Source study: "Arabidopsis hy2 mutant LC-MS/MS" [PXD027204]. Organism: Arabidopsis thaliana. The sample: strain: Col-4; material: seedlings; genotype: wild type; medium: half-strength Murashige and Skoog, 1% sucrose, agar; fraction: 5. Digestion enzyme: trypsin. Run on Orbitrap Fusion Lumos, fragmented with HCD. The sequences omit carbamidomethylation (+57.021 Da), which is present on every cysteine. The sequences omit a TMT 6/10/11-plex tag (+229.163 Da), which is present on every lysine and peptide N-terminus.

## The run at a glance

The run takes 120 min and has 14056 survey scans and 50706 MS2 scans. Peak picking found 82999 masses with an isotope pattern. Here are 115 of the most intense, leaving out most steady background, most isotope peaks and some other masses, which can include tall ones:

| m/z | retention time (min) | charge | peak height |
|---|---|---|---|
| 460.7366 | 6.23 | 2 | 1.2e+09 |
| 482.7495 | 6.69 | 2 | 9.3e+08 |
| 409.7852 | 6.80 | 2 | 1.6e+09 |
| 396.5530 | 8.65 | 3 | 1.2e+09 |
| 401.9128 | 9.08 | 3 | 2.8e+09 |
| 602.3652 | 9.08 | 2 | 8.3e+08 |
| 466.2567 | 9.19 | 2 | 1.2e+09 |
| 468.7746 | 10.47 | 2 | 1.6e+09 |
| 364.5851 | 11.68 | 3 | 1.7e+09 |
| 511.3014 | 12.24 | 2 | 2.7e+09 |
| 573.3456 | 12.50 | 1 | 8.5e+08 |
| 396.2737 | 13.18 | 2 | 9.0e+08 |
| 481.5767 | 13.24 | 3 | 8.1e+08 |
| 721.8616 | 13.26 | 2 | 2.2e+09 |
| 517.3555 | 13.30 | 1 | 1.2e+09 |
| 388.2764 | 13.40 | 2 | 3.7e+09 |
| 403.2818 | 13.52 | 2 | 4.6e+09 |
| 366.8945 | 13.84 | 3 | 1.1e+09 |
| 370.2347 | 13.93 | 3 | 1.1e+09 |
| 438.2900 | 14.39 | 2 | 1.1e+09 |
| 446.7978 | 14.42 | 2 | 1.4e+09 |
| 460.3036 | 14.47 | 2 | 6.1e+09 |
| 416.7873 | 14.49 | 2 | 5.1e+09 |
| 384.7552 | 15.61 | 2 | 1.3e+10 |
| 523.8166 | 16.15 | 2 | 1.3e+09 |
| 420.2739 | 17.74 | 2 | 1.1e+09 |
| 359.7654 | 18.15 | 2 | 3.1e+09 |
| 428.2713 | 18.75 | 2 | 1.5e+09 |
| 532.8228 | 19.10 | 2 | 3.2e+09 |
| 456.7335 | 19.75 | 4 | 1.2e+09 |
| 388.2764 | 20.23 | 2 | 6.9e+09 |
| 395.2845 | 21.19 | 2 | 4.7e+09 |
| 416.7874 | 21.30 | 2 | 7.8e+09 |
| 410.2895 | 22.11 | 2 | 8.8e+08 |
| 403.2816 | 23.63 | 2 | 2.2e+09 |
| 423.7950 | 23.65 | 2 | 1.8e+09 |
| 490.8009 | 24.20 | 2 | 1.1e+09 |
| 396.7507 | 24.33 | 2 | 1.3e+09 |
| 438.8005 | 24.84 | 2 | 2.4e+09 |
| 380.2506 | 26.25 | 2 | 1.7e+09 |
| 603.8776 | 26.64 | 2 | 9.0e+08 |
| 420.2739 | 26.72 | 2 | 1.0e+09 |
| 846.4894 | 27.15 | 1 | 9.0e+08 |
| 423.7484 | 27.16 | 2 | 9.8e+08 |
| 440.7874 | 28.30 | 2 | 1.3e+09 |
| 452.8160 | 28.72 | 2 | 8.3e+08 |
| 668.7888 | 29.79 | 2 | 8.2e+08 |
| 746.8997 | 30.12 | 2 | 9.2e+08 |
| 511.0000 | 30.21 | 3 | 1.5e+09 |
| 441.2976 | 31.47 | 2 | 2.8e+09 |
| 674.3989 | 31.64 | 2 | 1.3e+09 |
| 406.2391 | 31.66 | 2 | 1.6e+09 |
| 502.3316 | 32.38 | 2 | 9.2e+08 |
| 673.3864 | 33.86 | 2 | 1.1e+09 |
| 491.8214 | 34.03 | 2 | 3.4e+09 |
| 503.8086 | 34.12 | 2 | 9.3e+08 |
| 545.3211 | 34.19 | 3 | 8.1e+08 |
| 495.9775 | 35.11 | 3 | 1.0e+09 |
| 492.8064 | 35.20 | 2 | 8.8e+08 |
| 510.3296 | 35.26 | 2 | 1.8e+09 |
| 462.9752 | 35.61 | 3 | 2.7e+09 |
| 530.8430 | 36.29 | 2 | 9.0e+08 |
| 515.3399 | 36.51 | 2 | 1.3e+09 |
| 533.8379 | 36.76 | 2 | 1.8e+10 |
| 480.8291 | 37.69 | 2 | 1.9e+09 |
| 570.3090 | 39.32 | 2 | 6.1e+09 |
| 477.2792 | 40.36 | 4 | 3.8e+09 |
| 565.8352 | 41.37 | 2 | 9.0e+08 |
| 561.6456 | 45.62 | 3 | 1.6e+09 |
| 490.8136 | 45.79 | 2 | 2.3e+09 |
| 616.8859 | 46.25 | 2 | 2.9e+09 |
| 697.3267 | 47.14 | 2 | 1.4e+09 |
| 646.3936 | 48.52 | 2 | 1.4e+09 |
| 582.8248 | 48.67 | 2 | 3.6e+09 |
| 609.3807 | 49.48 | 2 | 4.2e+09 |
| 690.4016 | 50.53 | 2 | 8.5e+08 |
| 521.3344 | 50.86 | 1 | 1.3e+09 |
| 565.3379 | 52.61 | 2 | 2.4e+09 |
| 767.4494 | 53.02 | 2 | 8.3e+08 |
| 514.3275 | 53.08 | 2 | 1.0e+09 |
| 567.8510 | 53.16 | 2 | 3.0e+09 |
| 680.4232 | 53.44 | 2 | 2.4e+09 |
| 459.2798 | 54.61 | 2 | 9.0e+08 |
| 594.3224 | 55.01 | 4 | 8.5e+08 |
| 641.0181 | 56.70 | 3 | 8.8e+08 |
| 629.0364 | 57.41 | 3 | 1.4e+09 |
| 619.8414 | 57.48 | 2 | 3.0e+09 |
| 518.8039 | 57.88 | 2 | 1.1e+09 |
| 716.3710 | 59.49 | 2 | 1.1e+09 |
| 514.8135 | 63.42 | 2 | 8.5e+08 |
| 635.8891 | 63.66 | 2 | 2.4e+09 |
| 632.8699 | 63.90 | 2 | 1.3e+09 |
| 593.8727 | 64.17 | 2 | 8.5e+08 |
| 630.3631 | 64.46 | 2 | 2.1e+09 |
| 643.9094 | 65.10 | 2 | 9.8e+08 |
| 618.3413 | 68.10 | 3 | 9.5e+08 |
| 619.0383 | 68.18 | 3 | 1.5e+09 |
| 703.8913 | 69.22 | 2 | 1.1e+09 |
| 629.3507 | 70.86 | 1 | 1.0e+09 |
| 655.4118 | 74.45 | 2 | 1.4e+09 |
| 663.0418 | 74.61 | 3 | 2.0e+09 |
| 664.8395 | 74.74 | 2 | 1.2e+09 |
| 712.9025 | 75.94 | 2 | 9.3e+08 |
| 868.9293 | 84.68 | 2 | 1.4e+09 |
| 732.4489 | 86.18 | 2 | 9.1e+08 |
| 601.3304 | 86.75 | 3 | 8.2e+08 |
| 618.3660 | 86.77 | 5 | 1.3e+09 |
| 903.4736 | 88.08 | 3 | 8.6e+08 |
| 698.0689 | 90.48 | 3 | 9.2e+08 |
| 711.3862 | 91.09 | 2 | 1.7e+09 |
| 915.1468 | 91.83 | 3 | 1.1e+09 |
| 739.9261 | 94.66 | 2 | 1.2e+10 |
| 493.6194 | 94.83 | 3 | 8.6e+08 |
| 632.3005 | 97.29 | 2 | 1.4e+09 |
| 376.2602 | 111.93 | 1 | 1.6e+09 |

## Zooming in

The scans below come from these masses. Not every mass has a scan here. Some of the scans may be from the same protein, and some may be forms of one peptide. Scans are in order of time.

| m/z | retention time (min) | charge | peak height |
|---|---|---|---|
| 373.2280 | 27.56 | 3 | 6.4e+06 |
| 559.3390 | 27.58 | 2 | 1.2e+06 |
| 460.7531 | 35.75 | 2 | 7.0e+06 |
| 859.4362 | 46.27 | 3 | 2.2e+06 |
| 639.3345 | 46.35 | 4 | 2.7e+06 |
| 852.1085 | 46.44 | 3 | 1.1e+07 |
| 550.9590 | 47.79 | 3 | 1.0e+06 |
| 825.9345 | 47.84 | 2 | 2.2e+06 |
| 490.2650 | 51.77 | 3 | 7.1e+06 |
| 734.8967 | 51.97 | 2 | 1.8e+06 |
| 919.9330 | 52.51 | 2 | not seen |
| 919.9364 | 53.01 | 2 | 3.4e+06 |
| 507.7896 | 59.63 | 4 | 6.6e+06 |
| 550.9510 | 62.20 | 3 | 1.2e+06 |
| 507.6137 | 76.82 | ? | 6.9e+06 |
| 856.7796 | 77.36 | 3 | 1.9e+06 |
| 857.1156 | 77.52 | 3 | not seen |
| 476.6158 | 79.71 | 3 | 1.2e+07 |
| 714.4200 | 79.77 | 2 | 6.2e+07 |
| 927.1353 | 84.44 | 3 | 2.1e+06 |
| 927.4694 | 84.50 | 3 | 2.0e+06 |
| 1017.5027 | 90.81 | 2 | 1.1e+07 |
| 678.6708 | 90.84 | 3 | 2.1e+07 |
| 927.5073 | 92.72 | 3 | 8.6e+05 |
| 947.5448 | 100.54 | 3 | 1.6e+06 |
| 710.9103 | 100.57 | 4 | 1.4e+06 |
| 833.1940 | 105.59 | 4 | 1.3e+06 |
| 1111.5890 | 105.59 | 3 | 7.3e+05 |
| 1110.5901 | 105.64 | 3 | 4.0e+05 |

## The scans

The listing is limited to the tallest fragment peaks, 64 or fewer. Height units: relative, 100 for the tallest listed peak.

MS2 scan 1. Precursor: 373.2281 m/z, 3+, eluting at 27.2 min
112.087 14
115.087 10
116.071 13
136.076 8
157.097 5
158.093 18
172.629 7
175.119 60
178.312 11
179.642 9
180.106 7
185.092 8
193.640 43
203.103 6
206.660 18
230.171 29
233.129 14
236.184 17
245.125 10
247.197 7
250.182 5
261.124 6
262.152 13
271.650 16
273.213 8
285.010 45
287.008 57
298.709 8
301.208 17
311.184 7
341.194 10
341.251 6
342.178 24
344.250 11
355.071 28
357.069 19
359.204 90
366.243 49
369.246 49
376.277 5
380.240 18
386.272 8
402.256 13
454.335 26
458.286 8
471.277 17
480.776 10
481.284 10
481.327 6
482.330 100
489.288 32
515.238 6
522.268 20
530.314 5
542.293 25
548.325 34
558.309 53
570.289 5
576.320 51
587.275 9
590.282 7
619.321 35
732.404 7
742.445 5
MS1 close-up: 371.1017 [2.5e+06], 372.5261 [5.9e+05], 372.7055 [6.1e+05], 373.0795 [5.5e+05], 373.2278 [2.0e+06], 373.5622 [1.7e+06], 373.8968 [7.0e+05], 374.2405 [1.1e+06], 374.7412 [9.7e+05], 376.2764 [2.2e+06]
Suggested sequence: RLPYPSR
Confidence: very high, 99%
Assigned peaks: 112.087 Imm-R-NH3, 136.076 Imm-Y, 158.093 y1-NH3, 175.119 y1, 180.106 y3²⁺, 193.640 b1²⁺, 230.171 intact tag, 245.125 y2-NH3, 250.182 b2²⁺, 262.152 y2, 298.709 b3²⁺, 341.194 y3-H2O, 342.178 y3-NH3, 359.204 y3, 380.240 b4²⁺, 386.272 b1, 482.330 b2-NH3, 522.268 y4, 619.321 y5, 732.404 y6, 742.445 b4-NH3

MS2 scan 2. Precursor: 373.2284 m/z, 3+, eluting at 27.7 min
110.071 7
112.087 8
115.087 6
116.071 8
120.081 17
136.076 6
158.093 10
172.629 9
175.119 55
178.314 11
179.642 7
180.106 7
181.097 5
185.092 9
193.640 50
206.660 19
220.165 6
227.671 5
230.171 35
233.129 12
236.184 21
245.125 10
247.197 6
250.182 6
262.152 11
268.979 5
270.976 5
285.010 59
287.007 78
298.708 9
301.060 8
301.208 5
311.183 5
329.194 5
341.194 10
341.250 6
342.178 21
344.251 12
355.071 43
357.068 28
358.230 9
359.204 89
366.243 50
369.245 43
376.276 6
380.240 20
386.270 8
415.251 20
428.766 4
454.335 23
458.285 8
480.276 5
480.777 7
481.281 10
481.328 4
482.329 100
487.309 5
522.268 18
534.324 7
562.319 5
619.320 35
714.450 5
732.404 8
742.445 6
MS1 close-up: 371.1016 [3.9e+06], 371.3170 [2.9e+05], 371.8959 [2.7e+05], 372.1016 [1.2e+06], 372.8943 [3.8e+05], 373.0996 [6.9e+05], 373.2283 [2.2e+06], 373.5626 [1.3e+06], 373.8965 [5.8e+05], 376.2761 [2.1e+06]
The same precursor as scan 1. Shared peaks include scan 1's b4²⁺, y1, y2, y3, y3²⁺, y4, y5 and y6.
Suggested sequence: RLPYPSR
Confidence: very high, 99%
Assigned peaks: 112.087 Imm-R-NH3, 136.076 Imm-Y, 158.093 y1-NH3, 175.119 y1, 180.106 y3²⁺, 185.092 PS internal, 193.640 b1²⁺, 230.171 intact tag, 245.125 y2-NH3, 250.182 b2²⁺, 262.152 y2, 298.708 b3²⁺, 341.194 y3-H2O, 342.178 y3-NH3, 359.204 y3, 380.240 b4²⁺, 386.270 b1, 428.766 b5²⁺, 482.329 b2-NH3, 522.268 y4, 619.320 y5, 732.404 y6, 742.445 b4-NH3

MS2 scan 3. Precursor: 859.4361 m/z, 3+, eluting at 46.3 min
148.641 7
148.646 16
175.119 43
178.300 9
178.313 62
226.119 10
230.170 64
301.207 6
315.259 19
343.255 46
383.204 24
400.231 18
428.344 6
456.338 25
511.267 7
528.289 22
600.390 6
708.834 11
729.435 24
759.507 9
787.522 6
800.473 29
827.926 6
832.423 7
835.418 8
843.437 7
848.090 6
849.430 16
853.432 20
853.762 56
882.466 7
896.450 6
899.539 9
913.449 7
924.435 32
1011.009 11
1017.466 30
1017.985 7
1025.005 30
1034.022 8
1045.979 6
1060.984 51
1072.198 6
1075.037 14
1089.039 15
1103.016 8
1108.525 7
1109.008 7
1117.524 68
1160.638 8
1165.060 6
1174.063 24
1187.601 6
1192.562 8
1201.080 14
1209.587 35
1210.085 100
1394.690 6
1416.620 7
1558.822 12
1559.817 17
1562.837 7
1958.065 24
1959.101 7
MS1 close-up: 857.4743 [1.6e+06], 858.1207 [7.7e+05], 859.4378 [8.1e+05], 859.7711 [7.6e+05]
Suggested sequence: LLSGEAVSSSPQQQQQEQPQR + a sodium ion in place of a proton (+21.982 Da) (site open)
Confidence: high, 90%
Assigned peaks: 175.119 y1, 226.119 PQ internal, 230.170 intact tag, 315.259 a1, 343.255 b1, 383.204 y3-NH3, 400.231 y3, 428.344 a2, 456.338 b2, 511.267 y4-NH3, 528.289 y4, 600.390 b4, 708.834 y11²⁺, 729.435 b5, 800.473 b6, 853.432 precursor-H2O³⁺, 853.762 precursor-NH3³⁺, 899.539 b7, 924.435 y16²⁺, 1017.466 y18²⁺, 1060.984 y19²⁺, 1108.525 y20-H2O²⁺, 1109.008 y20-NH3²⁺, 1117.524 y20²⁺, 1160.638 b10

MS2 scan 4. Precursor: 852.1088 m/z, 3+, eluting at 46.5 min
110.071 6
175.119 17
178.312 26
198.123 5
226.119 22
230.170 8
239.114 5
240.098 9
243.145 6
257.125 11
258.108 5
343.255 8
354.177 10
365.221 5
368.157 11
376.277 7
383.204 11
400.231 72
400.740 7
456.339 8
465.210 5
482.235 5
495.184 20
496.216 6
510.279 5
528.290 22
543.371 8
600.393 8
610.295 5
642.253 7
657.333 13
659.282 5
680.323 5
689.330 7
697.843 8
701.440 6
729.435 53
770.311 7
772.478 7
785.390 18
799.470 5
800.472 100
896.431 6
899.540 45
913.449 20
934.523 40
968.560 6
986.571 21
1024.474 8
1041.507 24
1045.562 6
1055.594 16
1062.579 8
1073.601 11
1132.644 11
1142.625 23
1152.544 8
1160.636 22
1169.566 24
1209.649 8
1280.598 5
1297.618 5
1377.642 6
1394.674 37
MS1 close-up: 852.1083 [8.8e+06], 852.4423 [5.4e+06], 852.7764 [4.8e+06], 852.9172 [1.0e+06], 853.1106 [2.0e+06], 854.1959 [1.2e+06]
Relative to scan 3, the neutral mass is about 21.98 Da lighter. Recurring here: scan 3's b4, b5, b6, b7, b10, y1, y3 and y4. Moved by the same mass, divided by the ion's charge: that scan's y11²⁺ to 697.843.
Suggested sequence: LLSGEAVSSSPQQQQQEQPQR
Confidence: very high, 99%
Assigned peaks: 175.119 y1, 198.123 PQ-CO internal, 226.119 PQ internal, 230.170 intact tag, 240.098 QE-H2O internal, 257.125 QQ internal, 258.108 QE internal, 343.255 b1, 354.177 PQQ internal, 383.204 y3-NH3, 400.231 y3, 456.339 b2, 482.235 PQQQ internal, 510.279 y4-H2O, 528.290 y4, 543.371 b3, 600.393 b4, 610.295 PQQQQ internal, 657.333 y5, 689.330 y11-NH3²⁺, 697.843 y11²⁺, 701.440 a5, 729.435 b5, 772.478 a6, 785.390 y6, 800.472 b6, 896.431 y7-NH3, 899.540 b7, 913.449 y7, 968.560 b8-H2O, 986.571 b8, 1024.474 y8-NH3, 1041.507 y8, 1055.594 b9-H2O, 1073.601 b9, 1132.644 a10, 1142.625 b10-H2O, 1152.544 y9-NH3, 1160.636 b10, 1169.566 y9, 1280.598 y10-NH3, 1297.618 y10, 1377.642 y11-NH3, 1394.674 y11

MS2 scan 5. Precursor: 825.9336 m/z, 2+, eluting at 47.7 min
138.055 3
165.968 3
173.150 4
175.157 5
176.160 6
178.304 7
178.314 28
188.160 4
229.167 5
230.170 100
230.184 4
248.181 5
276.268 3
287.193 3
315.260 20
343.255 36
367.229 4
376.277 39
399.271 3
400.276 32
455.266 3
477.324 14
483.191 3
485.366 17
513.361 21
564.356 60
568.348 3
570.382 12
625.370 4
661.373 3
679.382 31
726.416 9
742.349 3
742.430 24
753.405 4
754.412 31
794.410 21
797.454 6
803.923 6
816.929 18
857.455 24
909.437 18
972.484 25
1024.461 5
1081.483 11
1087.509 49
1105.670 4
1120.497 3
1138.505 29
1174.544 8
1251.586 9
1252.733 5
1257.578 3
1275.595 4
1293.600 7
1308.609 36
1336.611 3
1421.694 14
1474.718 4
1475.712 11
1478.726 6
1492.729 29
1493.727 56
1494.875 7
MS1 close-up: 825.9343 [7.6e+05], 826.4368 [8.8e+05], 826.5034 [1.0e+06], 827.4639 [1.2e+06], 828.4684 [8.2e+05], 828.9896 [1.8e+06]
Suggested sequence: LGLGGDDDDSTK
Confidence: very high, 99%
Assigned peaks: 230.170 intact tag, 315.260 a1, 343.255 b1, 376.277 y1, 400.276 b2, 477.324 y2, 485.366 a3, 513.361 b3, 564.356 y3, 570.382 b4, 661.373 y4-H2O, 679.382 y4, 742.430 b6, 794.410 y5, 816.929 precursor-H2O²⁺, 857.455 b7, 909.437 y6, 972.484 b8, 1024.461 y7, 1081.483 y8, 1087.509 b9, 1120.497 y9-H2O, 1138.505 y9, 1174.544 b10, 1251.586 y10, 1257.578 b11-H2O, 1275.595 b11, 1308.609 y11

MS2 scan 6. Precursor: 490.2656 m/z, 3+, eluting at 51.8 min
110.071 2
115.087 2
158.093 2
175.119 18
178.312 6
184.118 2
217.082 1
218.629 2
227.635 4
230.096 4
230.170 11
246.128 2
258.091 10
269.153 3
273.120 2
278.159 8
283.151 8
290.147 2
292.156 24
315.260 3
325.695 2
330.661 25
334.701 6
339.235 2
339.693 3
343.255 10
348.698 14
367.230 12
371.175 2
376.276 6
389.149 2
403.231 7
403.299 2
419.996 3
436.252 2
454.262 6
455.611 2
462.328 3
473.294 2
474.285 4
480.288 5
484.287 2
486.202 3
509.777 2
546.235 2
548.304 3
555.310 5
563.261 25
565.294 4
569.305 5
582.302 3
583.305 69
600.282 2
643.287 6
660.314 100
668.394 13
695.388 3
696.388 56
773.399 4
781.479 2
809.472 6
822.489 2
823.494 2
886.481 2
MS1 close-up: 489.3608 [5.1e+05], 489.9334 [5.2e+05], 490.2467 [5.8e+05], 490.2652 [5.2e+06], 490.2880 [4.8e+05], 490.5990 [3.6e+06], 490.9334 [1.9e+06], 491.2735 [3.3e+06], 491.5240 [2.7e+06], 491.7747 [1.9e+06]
Suggested sequence: HSEIIPCLDR
Confidence: low, 60%
Other candidates: HSELIPCLDR (low, 40%)
Assigned peaks for the leading candidate: 110.071 Imm-H, 158.093 y1-NH3, 175.119 y1, 184.118 b1²⁺, 217.082 SE internal, 218.629 b2-H2O²⁺, 227.635 b2²⁺, 230.096 PC-CO internal, 230.170 intact tag, 258.091 PC internal, 273.120 y2-NH3, 283.151 b3-H2O²⁺, 290.147 y2, 292.156 b3²⁺, 330.661 y5²⁺, 339.235 a1, 339.693 b4-H2O²⁺, 348.698 b4²⁺, 367.230 b1, 371.175 IPC internal, 389.149 CLD internal, 403.231 y3, 436.252 b2-H2O, 454.262 b2, 486.202 PCLD internal, 546.235 y4-NH3, 555.310 a3, 563.261 y4, 565.294 b3-H2O, 583.305 b3, 643.287 y5-NH3, 660.314 y5, 668.394 a4, 696.388 b4, 773.399 y6, 781.479 a5, 809.472 b5, 886.481 y7

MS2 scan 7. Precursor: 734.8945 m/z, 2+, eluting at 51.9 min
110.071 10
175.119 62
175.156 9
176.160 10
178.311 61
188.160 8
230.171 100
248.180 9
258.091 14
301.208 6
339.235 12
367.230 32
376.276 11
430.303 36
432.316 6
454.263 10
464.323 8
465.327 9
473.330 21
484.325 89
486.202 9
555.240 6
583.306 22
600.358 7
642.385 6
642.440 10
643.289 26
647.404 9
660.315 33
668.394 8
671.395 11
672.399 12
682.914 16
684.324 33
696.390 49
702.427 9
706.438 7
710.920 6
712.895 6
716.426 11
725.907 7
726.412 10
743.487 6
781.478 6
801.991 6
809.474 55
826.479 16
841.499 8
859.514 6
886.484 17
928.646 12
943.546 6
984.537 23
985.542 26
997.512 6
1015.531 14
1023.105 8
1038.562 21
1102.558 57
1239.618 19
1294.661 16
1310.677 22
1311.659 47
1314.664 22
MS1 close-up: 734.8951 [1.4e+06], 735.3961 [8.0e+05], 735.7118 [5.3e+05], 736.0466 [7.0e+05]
Suggested sequence: HSEIIPCLDR
Confidence: low, 60%
Other candidates: HSELIPCLDR (low, 40%)
Assigned peaks for the leading candidate: 110.071 Imm-H, 175.119 y1, 230.171 intact tag, 339.235 a1, 367.230 b1, 454.263 b2, 486.202 PCLD internal, 583.306 b3, 643.289 y5-NH3, 660.315 y5, 668.394 a4, 696.390 b4, 781.478 a5, 809.474 b5, 886.484 y7, 997.512 y8-H2O, 1015.531 y8, 1102.558 y9, 1294.661 b9

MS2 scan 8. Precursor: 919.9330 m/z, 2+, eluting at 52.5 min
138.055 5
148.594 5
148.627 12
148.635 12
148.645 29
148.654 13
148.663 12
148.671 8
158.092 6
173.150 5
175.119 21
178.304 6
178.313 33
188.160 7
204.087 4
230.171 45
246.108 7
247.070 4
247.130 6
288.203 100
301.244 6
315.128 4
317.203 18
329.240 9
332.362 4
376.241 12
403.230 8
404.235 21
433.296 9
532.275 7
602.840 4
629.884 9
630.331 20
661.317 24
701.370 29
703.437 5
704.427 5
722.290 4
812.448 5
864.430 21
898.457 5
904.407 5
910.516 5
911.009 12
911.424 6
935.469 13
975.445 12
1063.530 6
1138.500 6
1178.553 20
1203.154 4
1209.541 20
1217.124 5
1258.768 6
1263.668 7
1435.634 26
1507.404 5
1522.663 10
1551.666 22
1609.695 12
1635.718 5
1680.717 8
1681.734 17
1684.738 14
Suggested sequence: SSPEAYAQDEEDLR
Confidence: very high, 99%
Assigned peaks: 158.092 y1-NH3, 175.119 y1, 230.171 intact tag, 288.203 y2, 315.128 AQD internal, 317.203 b1, 376.241 a2, 403.230 y3, 404.235 b2, 532.275 y4, 630.331 b4, 661.317 y5, 701.370 b5, 864.430 b6, 904.407 y7, 911.424 precursor-NH3²⁺, 935.469 b7, 975.445 y8, 1063.530 b8, 1138.500 y9, 1178.553 b9, 1209.541 y10, 1435.634 y12, 1522.663 y13, 1551.666 b12

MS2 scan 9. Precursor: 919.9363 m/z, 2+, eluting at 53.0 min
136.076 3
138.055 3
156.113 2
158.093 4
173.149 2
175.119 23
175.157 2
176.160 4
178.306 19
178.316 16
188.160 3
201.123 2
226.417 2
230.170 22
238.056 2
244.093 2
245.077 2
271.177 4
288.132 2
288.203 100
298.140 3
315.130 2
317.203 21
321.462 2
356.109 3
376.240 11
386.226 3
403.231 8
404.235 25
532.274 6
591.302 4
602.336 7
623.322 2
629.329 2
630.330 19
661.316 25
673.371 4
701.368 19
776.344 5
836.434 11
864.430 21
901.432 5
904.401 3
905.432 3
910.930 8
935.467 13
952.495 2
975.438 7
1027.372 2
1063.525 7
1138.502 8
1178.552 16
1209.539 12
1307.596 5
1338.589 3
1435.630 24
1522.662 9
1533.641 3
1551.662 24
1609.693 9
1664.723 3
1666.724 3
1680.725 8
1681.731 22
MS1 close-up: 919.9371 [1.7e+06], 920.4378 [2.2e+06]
Same precursor as scan 8. Shared peaks include scan 8's y4, y5, y7, y8, y9, y10, y12 and y13.
Suggested sequence: SSPEAYAQDEEDLR
Confidence: very high, 99%
Assigned peaks: 136.076 Imm-Y, 158.093 y1-NH3, 175.119 y1, 230.170 intact tag, 244.093 QD internal, 245.077 DE internal, 271.177 y2-NH3, 288.203 y2, 298.140 PEA internal, 315.130 AQD internal, 317.203 b1, 376.240 a2, 386.226 b2-H2O, 403.231 y3, 404.235 b2, 532.274 y4, 602.336 a4, 630.330 b4, 661.316 y5, 673.371 a5, 701.368 b5, 776.344 y6, 836.434 a6, 864.430 b6, 904.401 y7, 910.930 precursor-H2O²⁺, 935.467 b7, 975.438 y8, 1063.525 b8, 1138.502 y9, 1178.552 b9, 1209.539 y10, 1307.596 b10, 1338.589 y11, 1435.630 y12, 1522.662 y13, 1551.662 b12

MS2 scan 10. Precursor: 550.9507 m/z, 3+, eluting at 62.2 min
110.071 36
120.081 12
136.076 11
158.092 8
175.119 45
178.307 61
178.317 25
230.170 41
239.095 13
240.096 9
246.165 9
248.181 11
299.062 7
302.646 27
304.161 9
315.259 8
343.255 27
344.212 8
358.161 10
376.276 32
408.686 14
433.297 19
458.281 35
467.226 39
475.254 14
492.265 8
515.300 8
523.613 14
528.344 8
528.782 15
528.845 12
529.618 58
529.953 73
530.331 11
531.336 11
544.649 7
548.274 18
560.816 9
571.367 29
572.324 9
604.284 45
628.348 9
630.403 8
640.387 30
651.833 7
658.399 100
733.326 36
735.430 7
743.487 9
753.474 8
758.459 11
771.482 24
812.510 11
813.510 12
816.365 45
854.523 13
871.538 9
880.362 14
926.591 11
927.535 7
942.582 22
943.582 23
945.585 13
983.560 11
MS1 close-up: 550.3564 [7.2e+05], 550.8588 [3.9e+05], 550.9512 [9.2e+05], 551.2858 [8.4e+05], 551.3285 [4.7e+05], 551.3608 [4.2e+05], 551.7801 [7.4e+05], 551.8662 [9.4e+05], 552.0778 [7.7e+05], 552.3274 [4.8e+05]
Suggested sequence: LDLSLM(+15.99)EHYER
Confidence: very high, 99%
Assigned peaks: 110.071 Imm-H, 136.076 Imm-Y, 158.092 y1-NH3, 175.119 y1, 230.170 intact tag, 302.646 y4²⁺, 304.161 y2, 315.259 a1, 343.255 b1, 358.161 y5-H2O²⁺, 458.281 b2, 467.226 y3, 529.618 precursor-CH4SO³⁺, 529.953 precursor-CH4SO³⁺ 13C, 571.367 b3, 604.284 y4, 630.403 a4, 640.387 b4-H2O, 658.399 b4, 733.326 y5, 743.487 a5, 753.474 b5-H2O, 771.482 b5, 816.365 y6-CH4SO, 854.523 b6-CH4SO, 880.362 y6, 983.560 b7-CH4SO

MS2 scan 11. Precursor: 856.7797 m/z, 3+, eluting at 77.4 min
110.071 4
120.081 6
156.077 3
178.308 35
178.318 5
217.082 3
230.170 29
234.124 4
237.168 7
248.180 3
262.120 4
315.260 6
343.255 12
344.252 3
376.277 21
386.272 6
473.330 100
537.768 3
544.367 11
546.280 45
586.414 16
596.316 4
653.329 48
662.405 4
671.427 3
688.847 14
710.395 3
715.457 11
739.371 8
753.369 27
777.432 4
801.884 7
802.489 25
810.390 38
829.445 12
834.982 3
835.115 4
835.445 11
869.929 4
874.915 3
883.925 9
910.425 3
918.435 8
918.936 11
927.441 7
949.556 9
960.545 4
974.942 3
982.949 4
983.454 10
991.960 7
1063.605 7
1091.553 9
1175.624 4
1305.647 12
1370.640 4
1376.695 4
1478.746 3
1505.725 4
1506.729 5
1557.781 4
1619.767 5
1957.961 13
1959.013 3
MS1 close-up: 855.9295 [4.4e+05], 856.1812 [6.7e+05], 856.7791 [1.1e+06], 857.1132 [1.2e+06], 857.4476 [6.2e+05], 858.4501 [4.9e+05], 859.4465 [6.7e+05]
Suggested sequence: RPMYQADVDAENFSELPK
Confidence: very high, 99%
Assigned peaks: 120.081 Imm-F, 217.082 SE internal, 230.170 intact tag, 234.124 NF-CO internal, 237.168 y2²⁺, 262.120 NF internal, 376.277 y1, 386.272 b1, 473.330 y2, 537.768 b7-NH3²⁺, 546.280 b7²⁺, 586.414 y3, 653.329 b9²⁺, 688.847 b10²⁺, 715.457 y4, 753.369 b11²⁺, 777.432 b4, 801.884 b12-NH3²⁺, 802.489 y5, 810.390 b12²⁺, 874.915 b13-H2O²⁺, 883.925 b13²⁺, 918.435 b14-H2O²⁺, 918.936 b14-H2O²⁺ 13C, 927.441 b14²⁺, 949.556 y6, 982.949 b15-H2O²⁺, 983.454 b15-NH3²⁺, 991.960 b15²⁺, 1063.605 y7, 1091.553 b7, 1175.624 y8-NH3, 1305.647 b9, 1376.695 b10, 1505.725 b11, 1506.729 b11 13C, 1619.767 b12

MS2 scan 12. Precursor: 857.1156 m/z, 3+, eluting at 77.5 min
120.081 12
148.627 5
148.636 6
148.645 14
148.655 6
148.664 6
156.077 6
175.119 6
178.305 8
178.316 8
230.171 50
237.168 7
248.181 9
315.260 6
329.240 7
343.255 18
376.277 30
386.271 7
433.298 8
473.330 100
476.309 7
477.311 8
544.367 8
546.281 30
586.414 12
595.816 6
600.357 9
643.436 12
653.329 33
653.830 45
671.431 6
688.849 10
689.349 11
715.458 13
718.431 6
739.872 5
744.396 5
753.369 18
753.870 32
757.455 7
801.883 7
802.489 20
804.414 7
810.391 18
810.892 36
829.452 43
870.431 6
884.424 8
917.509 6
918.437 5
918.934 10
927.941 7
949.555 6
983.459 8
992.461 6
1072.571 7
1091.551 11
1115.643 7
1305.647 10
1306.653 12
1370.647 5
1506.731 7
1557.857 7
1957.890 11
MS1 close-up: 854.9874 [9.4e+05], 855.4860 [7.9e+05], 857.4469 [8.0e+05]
Suggested sequence: RPMYQADVDAENFSELPK with an M+1 precursor
Confidence: high, 90%
Other candidates: RPMYQADVDAEN(+0.98)FSELPK (very low, 10%)
Assigned peaks for the leading candidate: 120.081 Imm-F, 230.171 intact tag, 237.168 y2²⁺, 376.277 y1, 386.271 b1, 473.330 y2, 546.281 b7²⁺, 586.414 y3, 595.816 b8²⁺, 653.329 b9²⁺, 653.830 b9²⁺ 13C, 688.849 b10²⁺, 689.349 b10²⁺ 13C, 715.458 y4, 753.369 b11²⁺, 753.870 b11²⁺ 13C, 801.883 b12-NH3²⁺, 802.489 y5, 810.391 b12²⁺, 810.892 b12²⁺ 13C, 918.437 b14-H2O²⁺, 918.934 b14-NH3²⁺, 949.555 y6, 1091.551 b7, 1305.647 b9, 1306.653 b9 13C

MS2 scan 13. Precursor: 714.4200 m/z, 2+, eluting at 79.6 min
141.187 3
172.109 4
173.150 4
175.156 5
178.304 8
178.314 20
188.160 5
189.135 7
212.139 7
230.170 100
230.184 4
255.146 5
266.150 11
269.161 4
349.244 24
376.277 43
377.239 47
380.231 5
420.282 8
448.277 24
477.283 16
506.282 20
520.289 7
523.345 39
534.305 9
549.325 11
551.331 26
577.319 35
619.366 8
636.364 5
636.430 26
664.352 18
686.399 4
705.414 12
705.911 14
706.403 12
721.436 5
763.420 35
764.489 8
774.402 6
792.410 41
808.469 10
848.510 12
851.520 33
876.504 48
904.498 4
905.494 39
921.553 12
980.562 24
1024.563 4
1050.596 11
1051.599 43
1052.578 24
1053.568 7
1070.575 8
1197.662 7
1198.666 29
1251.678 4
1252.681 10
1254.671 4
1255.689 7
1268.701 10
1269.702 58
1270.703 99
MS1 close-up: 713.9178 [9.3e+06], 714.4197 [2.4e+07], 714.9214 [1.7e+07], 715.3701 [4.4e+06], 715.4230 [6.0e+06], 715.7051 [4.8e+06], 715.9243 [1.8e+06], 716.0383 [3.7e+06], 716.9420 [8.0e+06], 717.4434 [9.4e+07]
Suggested sequence: FAESQLFK
Confidence: very high, 99%
Assigned peaks: 230.170 intact tag, 349.244 a1, 376.277 y1, 377.239 b1, 420.282 a2, 448.277 b2, 523.345 y2, 549.325 a3, 577.319 b3, 636.430 y3, 664.352 b4, 705.414 precursor-H2O²⁺, 705.911 precursor-NH3²⁺, 764.489 y4, 774.402 b5-H2O, 792.410 b5, 851.520 y5, 905.494 b6, 980.562 y6, 1051.599 y7

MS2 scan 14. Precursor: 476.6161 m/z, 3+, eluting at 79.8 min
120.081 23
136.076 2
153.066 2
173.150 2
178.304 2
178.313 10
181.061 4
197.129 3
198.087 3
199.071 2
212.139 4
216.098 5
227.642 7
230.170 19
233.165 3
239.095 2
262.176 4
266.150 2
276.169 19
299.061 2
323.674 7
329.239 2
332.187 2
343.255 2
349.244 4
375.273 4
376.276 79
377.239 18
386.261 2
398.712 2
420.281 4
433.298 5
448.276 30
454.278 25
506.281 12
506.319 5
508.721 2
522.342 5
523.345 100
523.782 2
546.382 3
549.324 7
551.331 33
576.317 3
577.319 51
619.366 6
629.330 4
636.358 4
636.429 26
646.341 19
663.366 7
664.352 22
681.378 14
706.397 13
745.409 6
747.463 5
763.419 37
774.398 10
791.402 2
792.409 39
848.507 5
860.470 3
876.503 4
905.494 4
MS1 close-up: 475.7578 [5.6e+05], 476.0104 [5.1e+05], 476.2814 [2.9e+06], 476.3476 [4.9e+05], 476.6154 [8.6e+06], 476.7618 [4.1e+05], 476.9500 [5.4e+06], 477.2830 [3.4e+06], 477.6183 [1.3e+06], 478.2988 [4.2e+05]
Same neutral mass as scan 13, in a different charge state and at about the same time. The peaks in common include scan 13's b2, b3, b4, b5, b6, y1, y2 and y3.
Suggested sequence: FAESQLFK
Confidence: very high, 99%
Assigned peaks: 120.081 Imm-F, 198.087 SQ-H2O internal, 216.098 SQ internal, 230.170 intact tag, 262.176 y2²⁺, 349.244 a1, 376.276 y1, 377.239 b1, 420.281 a2, 448.276 b2, 506.319 y2-NH3, 523.345 y2, 549.324 a3, 577.319 b3, 636.358 a4, 636.429 y3, 646.341 b4-H2O, 664.352 b4, 747.463 y4-NH3, 774.398 b5-H2O, 792.409 b5, 905.494 b6

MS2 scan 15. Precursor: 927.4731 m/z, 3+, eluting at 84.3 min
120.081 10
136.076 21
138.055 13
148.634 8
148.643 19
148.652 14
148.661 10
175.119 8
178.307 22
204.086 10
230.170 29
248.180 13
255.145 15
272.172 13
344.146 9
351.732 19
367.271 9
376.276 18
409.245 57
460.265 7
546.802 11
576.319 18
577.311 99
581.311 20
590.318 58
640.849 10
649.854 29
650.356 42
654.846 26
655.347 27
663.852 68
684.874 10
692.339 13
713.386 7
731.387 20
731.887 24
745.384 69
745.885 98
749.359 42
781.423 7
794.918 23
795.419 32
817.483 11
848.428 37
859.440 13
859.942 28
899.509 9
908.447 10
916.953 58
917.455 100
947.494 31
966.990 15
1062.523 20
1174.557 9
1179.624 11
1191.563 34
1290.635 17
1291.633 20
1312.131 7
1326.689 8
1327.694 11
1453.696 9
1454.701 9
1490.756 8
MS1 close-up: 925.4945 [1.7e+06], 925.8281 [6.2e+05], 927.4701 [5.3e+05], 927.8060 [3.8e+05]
Suggested sequence: KDDTSSSFYVEDVVGN(+0.98)GFTPR with an M+1 precursor
Confidence: high, 90%
Assigned peaks: 120.081 Imm-F, 136.076 Imm-Y, 175.119 y1, 230.170 intact tag, 255.145 y2-NH3, 272.172 y2, 344.146 VED internal, 351.732 b2²⁺, 409.245 b3²⁺, 546.802 b6²⁺, 577.311 y5, 581.311 b7-H2O²⁺, 590.318 b7²⁺, 654.846 b8-H2O²⁺, 655.347 b8-H2O²⁺ 13C, 663.852 b8²⁺, 692.339 y6, 745.384 b9²⁺, 745.885 b9²⁺ 13C, 749.359 y7, 794.918 b10²⁺, 795.419 b10²⁺ 13C, 817.483 b3, 848.428 y8, 859.440 b11²⁺, 859.942 b11²⁺ 13C, 908.447 b12-NH3²⁺, 916.953 b12²⁺, 917.455 b12²⁺ 13C, 947.494 y9, 1062.523 y10, 1179.624 b7, 1191.563 y11, 1290.635 y12, 1291.633 y12 13C, 1326.689 b8, 1327.694 b8 13C, 1453.696 y13, 1454.701 y13 13C

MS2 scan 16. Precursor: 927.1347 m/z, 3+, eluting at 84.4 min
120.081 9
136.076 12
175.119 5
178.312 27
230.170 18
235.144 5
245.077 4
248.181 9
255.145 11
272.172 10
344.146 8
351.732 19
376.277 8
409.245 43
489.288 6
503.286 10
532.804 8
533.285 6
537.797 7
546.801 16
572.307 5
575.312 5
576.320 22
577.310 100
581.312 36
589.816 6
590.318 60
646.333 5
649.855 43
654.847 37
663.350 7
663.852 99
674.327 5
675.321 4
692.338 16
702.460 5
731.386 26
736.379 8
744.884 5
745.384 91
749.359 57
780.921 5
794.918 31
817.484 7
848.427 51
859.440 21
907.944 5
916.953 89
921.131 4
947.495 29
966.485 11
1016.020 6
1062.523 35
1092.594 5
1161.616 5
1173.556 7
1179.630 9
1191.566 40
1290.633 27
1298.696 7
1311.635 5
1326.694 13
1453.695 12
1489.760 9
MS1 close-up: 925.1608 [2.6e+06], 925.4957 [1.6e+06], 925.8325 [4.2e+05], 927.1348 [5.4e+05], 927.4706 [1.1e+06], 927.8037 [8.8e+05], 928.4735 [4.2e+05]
Suggested sequence: KDDTSSSFYVEDVVGN(+0.98)GFTPR
Confidence: very high, 99%
Assigned peaks: 120.081 Imm-F, 136.076 Imm-Y, 175.119 y1, 230.170 intact tag, 245.077 ED internal, 255.145 y2-NH3, 272.172 y2, 344.146 VED internal, 351.732 b2²⁺, 409.245 b3²⁺, 503.286 b5²⁺, 537.797 b6-H2O²⁺, 546.801 b6²⁺, 577.310 y5, 581.312 b7-H2O²⁺, 590.318 b7²⁺, 654.847 b8-H2O²⁺, 663.852 b8²⁺, 674.327 y6-H2O, 692.338 y6, 702.460 b2, 736.379 b9-H2O²⁺, 745.384 b9²⁺, 749.359 y7, 794.918 b10²⁺, 817.484 b3, 848.427 y8, 859.440 b11²⁺, 907.944 b12-H2O²⁺, 916.953 b12²⁺, 921.131 precursor-H2O³⁺, 947.495 y9, 966.485 b13²⁺, 1016.020 b14²⁺, 1062.523 y10, 1092.594 b6, 1161.616 b7-H2O, 1173.556 y11-H2O, 1179.630 b7, 1191.566 y11, 1290.633 y12, 1298.696 a8, 1326.694 b8, 1453.695 y13, 1489.760 b9

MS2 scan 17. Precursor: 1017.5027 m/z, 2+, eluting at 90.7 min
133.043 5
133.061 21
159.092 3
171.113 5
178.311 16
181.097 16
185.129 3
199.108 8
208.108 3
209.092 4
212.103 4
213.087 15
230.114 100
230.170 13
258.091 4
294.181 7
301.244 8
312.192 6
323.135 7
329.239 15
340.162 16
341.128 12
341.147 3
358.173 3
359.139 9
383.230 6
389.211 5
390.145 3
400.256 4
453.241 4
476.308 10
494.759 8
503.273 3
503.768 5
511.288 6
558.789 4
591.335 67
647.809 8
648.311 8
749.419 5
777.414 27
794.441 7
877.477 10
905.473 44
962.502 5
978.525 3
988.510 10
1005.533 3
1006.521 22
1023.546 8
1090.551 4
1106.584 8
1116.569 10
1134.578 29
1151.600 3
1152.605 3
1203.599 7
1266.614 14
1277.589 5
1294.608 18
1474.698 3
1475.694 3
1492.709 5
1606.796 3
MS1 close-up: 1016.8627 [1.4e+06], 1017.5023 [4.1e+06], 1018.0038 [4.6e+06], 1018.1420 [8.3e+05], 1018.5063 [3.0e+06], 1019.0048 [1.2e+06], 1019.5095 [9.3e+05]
Suggested sequence: VFDWQTQCPTLAQPN
Confidence: very high, 99%
Assigned peaks: 133.043 Imm-C(cam), 133.061 y1, 159.092 Imm-W, 171.113 PT-CO internal, 181.097 PT-H2O internal, 185.129 LA internal, 199.108 PT internal, 212.103 y2-H2O, 213.087 y2-NH3, 230.114 y2, 230.170 intact tag, 258.091 CP internal, 294.181 PTL-H2O internal, 301.244 a1, 312.192 PTL internal, 329.239 b1, 340.162 y3-H2O, 341.128 CPT-H2O internal, 341.147 y3-NH3, 358.173 y3, 359.139 CPT internal, 383.230 PTLA internal, 390.145 TQC internal, 476.308 b2, 511.288 PTLAQ internal, 591.335 b3, 749.419 a4, 777.414 b4, 877.477 a5, 905.473 b5, 978.525 a6, 988.510 b6-H2O, 1006.521 b6, 1106.584 a7, 1116.569 b7-H2O, 1134.578 b7, 1266.614 a8, 1277.589 b8-NH3, 1294.608 b8, 1474.698 b10-H2O, 1475.694 b10-NH3, 1492.709 b10

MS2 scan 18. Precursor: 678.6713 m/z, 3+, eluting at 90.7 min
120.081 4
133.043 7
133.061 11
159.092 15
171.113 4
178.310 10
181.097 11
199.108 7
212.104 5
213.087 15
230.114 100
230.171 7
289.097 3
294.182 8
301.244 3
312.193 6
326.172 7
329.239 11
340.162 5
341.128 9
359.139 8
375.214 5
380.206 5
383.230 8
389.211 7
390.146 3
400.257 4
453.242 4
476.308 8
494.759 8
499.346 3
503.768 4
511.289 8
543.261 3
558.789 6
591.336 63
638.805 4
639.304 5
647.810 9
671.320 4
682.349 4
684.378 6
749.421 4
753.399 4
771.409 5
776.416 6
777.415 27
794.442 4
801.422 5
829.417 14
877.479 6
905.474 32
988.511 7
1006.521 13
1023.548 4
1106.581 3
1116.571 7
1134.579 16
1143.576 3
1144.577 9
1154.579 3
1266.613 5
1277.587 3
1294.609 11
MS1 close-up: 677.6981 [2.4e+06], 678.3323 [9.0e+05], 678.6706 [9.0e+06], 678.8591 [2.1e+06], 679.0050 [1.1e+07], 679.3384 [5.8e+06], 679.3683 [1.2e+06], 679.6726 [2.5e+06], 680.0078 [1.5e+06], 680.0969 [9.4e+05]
The same neutral mass as scan 17, in a different charge state and at about the same time. The peaks in common include scan 17's b3, b4, b5, b6, b7, b8, y1 and y2.
Suggested sequence: VFDWQTQCPTLAQPN
Confidence: very high, 99%
Assigned peaks: 120.081 Imm-F, 133.043 Imm-C(cam), 133.061 y1, 159.092 Imm-W, 171.113 PT-CO internal, 181.097 PT-H2O internal, 199.108 PT internal, 212.104 y2-H2O, 213.087 y2-NH3, 230.114 y2, 230.171 intact tag, 289.097 QC internal, 294.182 PTL-H2O internal, 301.244 a1, 312.193 PTL internal, 329.239 b1, 340.162 y3-H2O, 341.128 CPT-H2O internal, 359.139 CPT internal, 383.230 PTLA internal, 390.146 TQC internal, 476.308 b2, 511.289 PTLAQ internal, 591.336 b3, 749.421 a4, 777.415 b4, 877.479 a5, 905.474 b5, 988.511 b6-H2O, 1006.521 b6, 1106.581 a7, 1116.571 b7-H2O, 1134.579 b7, 1266.613 a8, 1277.587 b8-NH3, 1294.609 b8

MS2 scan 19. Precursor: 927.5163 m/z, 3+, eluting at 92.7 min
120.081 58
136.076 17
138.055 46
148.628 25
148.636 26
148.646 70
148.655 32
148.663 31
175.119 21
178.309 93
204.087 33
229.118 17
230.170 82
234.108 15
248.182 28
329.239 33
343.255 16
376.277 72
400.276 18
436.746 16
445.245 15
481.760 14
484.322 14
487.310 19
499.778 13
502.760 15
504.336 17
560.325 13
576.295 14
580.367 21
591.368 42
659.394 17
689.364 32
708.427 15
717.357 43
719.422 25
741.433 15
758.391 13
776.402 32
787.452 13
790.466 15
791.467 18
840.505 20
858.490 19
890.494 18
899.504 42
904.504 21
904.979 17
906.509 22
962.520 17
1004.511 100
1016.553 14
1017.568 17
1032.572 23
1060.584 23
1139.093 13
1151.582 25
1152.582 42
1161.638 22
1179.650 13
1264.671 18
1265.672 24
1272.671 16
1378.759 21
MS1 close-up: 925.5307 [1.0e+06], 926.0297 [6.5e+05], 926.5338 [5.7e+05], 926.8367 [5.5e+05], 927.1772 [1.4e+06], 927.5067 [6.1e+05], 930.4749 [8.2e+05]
Suggested sequence: unknown

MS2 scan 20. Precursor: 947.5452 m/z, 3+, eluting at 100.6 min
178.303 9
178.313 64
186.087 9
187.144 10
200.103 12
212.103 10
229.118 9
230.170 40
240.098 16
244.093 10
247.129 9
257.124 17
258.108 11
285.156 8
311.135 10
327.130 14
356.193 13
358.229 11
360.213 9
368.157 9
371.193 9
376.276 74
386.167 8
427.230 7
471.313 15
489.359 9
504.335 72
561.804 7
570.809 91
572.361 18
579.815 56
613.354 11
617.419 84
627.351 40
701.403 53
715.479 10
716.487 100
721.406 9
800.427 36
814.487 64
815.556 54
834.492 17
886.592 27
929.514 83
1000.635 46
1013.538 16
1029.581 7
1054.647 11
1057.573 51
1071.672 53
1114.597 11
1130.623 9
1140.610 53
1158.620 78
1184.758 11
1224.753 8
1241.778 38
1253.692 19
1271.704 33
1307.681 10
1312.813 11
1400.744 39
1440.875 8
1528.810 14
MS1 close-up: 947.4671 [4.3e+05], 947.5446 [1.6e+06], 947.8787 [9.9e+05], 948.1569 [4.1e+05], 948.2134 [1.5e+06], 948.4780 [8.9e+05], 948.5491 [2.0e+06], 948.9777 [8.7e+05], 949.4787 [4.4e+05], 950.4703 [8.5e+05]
Suggested sequence: QLTELDQTIEQAGIANAVVIQK
Confidence: very high, 99%
Assigned peaks: 186.087 AN internal, 200.103 QA internal, 229.118 LD internal, 230.170 intact tag, 240.098 EQ-H2O internal, 244.093 DQ internal, 257.124 QAG internal, 258.108 EQ internal, 285.156 NAV internal, 356.193 GIAN internal, 358.229 b1, 371.193 IEQ internal, 376.276 y1, 386.167 EQAG internal, 471.313 b2, 504.335 y2, 572.361 b3, 617.419 y3, 701.403 b4, 716.487 y4, 814.487 b5, 815.556 y5, 886.592 y6, 929.514 b6, 1000.635 y7, 1029.581 a7, 1054.647 y8-NH3, 1057.573 b7, 1071.672 y8, 1130.623 a8, 1140.610 b8-H2O, 1158.620 b8, 1184.758 y9, 1224.753 y10-NH3, 1241.778 y10, 1253.692 b9-H2O, 1271.704 b9, 1312.813 y11, 1400.744 b10, 1440.875 y12, 1528.810 b11

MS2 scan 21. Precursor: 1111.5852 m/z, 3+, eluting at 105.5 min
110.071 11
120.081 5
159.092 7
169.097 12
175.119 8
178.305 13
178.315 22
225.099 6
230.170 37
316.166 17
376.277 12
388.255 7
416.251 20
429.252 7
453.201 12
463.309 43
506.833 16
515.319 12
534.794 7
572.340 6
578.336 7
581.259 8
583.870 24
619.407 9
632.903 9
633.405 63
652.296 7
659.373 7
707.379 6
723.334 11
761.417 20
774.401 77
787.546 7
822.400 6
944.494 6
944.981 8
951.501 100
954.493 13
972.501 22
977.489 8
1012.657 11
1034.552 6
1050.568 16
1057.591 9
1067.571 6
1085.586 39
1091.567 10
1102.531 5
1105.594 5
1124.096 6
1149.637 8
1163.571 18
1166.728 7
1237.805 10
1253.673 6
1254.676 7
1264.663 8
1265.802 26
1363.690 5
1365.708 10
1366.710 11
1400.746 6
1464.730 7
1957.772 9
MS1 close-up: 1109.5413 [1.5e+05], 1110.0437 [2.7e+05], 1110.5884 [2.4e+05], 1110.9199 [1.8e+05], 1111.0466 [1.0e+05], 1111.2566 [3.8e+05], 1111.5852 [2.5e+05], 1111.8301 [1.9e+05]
Suggested sequence: WVGSDPTLPAFLLN(+0.98)SHTDVVPFEDSK with an M+2 precursor
Confidence: high, 90%
Assigned peaks: 110.071 Imm-H, 120.081 Imm-F, 159.092 Imm-W, 169.097 PA internal, 225.099 SH internal, 230.170 intact tag, 316.166 PAF internal, 376.277 y1, 388.255 a1, 416.251 b1, 429.252 LPAF internal, 463.309 y2, 515.319 b2, 572.340 b3, 578.336 y3, 659.373 b4, 707.379 y4, 774.401 b5, 951.501 y6, 954.493 b7-H2O, 972.501 b7, 1050.568 y7, 1057.591 a8, 1067.571 b8-H2O, 1085.586 b8, 1091.567 b18²⁺, 1149.637 y8, 1253.673 b10, 1254.676 b10 13C, 1264.663 y9, 1365.708 y10, 1366.710 y10 13C, 1400.746 b11

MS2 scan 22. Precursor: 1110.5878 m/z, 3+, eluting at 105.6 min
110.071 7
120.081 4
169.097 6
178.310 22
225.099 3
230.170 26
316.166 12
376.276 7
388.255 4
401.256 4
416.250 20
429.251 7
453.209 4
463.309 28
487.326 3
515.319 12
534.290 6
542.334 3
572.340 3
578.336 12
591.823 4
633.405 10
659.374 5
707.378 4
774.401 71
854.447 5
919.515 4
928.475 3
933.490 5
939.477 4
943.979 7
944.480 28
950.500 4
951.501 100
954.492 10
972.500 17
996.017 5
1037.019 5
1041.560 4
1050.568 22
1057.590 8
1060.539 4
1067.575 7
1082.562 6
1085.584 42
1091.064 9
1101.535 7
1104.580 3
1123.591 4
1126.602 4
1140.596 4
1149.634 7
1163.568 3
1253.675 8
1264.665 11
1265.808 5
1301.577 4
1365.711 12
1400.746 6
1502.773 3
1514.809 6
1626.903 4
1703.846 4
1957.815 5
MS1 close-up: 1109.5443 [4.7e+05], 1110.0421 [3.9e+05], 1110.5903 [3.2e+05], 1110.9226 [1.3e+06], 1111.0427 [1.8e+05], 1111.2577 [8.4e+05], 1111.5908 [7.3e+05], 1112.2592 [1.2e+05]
Suggested sequence: WVGSDPTLPAFLLNSHTDVVPFEDSK
Confidence: very high, 99%
Assigned peaks: 110.071 Imm-H, 120.081 Imm-F, 169.097 PA internal, 225.099 SH internal, 230.170 intact tag, 316.166 PAF internal, 376.276 y1, 388.255 a1, 416.250 b1, 429.251 LPAF internal, 453.209 HTDV internal, 463.309 y2, 487.326 a2, 515.319 b2, 542.334 PAFLL internal, 572.340 b3, 578.336 y3, 659.374 b4, 707.378 y4, 774.401 b5, 854.447 y5, 933.490 y6-H2O, 951.501 y6, 954.492 b7-H2O, 972.500 b7, 1050.568 y7, 1057.590 a8, 1067.575 b8-H2O, 1085.584 b8, 1091.064 b18²⁺, 1104.580 precursor-H2O³⁺, 1140.596 b19²⁺, 1149.634 y8, 1253.675 b10, 1264.665 y9, 1365.711 y10, 1400.746 b11, 1502.773 y11, 1626.903 b13, 1703.846 y13

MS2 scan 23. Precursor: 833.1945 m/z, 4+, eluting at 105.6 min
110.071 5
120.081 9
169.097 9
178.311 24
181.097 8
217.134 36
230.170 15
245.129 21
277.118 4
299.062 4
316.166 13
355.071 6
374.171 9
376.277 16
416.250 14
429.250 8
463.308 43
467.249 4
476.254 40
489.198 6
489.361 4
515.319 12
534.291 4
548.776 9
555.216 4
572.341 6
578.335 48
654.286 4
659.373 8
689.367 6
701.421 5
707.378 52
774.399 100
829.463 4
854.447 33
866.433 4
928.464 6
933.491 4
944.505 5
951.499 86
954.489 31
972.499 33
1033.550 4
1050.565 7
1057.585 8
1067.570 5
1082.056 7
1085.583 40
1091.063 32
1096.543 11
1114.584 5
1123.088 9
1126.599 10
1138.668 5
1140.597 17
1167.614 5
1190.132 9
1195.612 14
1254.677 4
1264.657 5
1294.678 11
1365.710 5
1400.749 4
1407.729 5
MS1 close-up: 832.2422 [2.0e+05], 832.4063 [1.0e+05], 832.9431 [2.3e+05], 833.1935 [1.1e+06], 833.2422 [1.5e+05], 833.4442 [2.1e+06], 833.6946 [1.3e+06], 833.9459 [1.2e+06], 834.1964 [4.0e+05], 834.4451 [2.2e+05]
Same neutral mass as scan 22, at another charge and at about the same time. The peaks in common include scan 22's y2, y3, y4, y5, y6, y7, y9 and y10.
Suggested sequence: WVGSDPTLPAFLLNSHTDVVPFEDSK
Confidence: very high, 99%
Assigned peaks: 110.071 Imm-H, 120.081 Imm-F, 169.097 PA internal, 217.134 PF-CO internal, 230.170 intact tag, 245.129 PF internal, 277.118 FE internal, 316.166 PAF internal, 374.171 PFE internal, 376.277 y1, 416.250 b1, 429.250 LPAF internal, 463.308 y2, 467.249 y6-H2O²⁺, 476.254 y6²⁺, 489.198 PFED internal, 515.319 b2, 572.341 b3, 578.335 y3, 659.373 b4, 689.367 y4-H2O, 707.378 y4, 774.399 b5, 854.447 y5, 933.491 y6-H2O, 944.505 a7, 951.499 y6, 954.489 b7-H2O, 972.499 b7, 1033.550 b17²⁺, 1050.565 y7, 1057.585 a8, 1067.570 b8-H2O, 1082.056 b18-H2O²⁺, 1085.583 b8, 1091.063 b18²⁺, 1114.584 y18-NH3²⁺, 1123.088 y18²⁺, 1140.597 b19²⁺, 1190.132 b20²⁺, 1264.657 y9, 1365.710 y10, 1400.749 b11

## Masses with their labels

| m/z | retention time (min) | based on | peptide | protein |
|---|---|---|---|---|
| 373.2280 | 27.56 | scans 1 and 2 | RLPYPSR | At3g23300 (or a close relative) |
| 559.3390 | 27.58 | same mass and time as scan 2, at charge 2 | RLPYPSR | At3g23300 (or a close relative) |
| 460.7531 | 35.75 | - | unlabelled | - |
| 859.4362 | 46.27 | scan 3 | LLSGEAVSSSPQQQQQEQPQR + a sodium ion in place of a proton (+21.982 Da) (site open) | PUX5 |
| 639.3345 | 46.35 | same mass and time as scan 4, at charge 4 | LLSGEAVSSSPQQQQQEQPQR | PUX5 |
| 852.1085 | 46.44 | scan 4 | LLSGEAVSSSPQQQQQEQPQR | PUX5 |
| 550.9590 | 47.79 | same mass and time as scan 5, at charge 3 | LGLGGDDDDSTK | At3g23300 |
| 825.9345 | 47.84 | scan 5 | LGLGGDDDDSTK | At3g23300 |
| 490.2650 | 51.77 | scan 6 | HSEIIPCLDR (I or L uncertain) | At3g23300 (or a close relative) |
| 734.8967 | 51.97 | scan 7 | HSEIIPCLDR (I or L uncertain) | At3g23300 (or a close relative) |
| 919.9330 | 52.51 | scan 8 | SSPEAYAQDEEDLR | At3g23300 (or a close relative) |
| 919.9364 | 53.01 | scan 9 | SSPEAYAQDEEDLR | At3g23300 (or a close relative) |
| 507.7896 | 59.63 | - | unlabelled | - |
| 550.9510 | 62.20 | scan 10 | LDLSLM(+15.99)EHYER | At3g23300 (or a close relative) |
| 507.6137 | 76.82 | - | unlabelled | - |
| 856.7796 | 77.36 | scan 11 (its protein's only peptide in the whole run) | RPMYQADVDAENFSELPK | Beta-galactosidase (A0A654FBC0) (rests on one peptide) |
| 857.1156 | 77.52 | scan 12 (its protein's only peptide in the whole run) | RPMYQADVDAENFSELPK with an M+1 precursor | Beta-galactosidase (A0A654FBC0) (rests on one peptide) |
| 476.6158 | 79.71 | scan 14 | FAESQLFK | F20D10.340 |
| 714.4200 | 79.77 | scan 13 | FAESQLFK | F20D10.340 |
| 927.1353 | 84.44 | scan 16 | KDDTSSSFYVEDVVGN(+0.98)GFTPR | At3g23300 |
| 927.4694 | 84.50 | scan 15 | KDDTSSSFYVEDVVGN(+0.98)GFTPR with an M+1 precursor | At3g23300 |
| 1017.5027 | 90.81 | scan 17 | VFDWQTQCPTLAQPN | F20D10.340 |
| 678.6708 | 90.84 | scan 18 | VFDWQTQCPTLAQPN | F20D10.340 |
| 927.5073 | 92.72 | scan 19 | unlabelled | - |
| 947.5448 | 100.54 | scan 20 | QLTELDQTIEQAGIANAVVIQK | PUX5 |
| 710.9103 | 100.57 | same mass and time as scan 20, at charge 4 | QLTELDQTIEQAGIANAVVIQK | PUX5 |
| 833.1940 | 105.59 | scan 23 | WVGSDPTLPAFLLNSHTDVVPFEDSK | F20D10.340 |
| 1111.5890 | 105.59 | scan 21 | WVGSDPTLPAFLLN(+0.98)SHTDVVPFEDSK with an M+2 precursor | F20D10.340 |
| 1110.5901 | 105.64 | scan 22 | WVGSDPTLPAFLLNSHTDVVPFEDSK | F20D10.340 |

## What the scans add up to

- Scans 1, 2, 5, 6, 7, 8, 9, 10, 15 and 16: 6 peptides of Probable methyltransferase PMT1 (At3g23300, Q8H118). These scans cover residues 45-77, 86-95, 105-115, 267-273 and 311-324 of its 611 residues. 4 of the peptides could also come from a close relative.
- Scans 3, 4 and 20: 2 peptides of Plant UBX domain-containing protein 5 (PUX5, Q7Y175). These scans cover residues 211-231 and 399-420 of its 421 residues.
- Scans 13, 14, 17, 18, 21, 22 and 23: 3 peptides of N-acyl-aliphatic-L-amino acid amidohydrolase (F20D10.340, Q9SZM2). These scans cover residues 77-102, 170-177 and 496-510 of its 753 residues.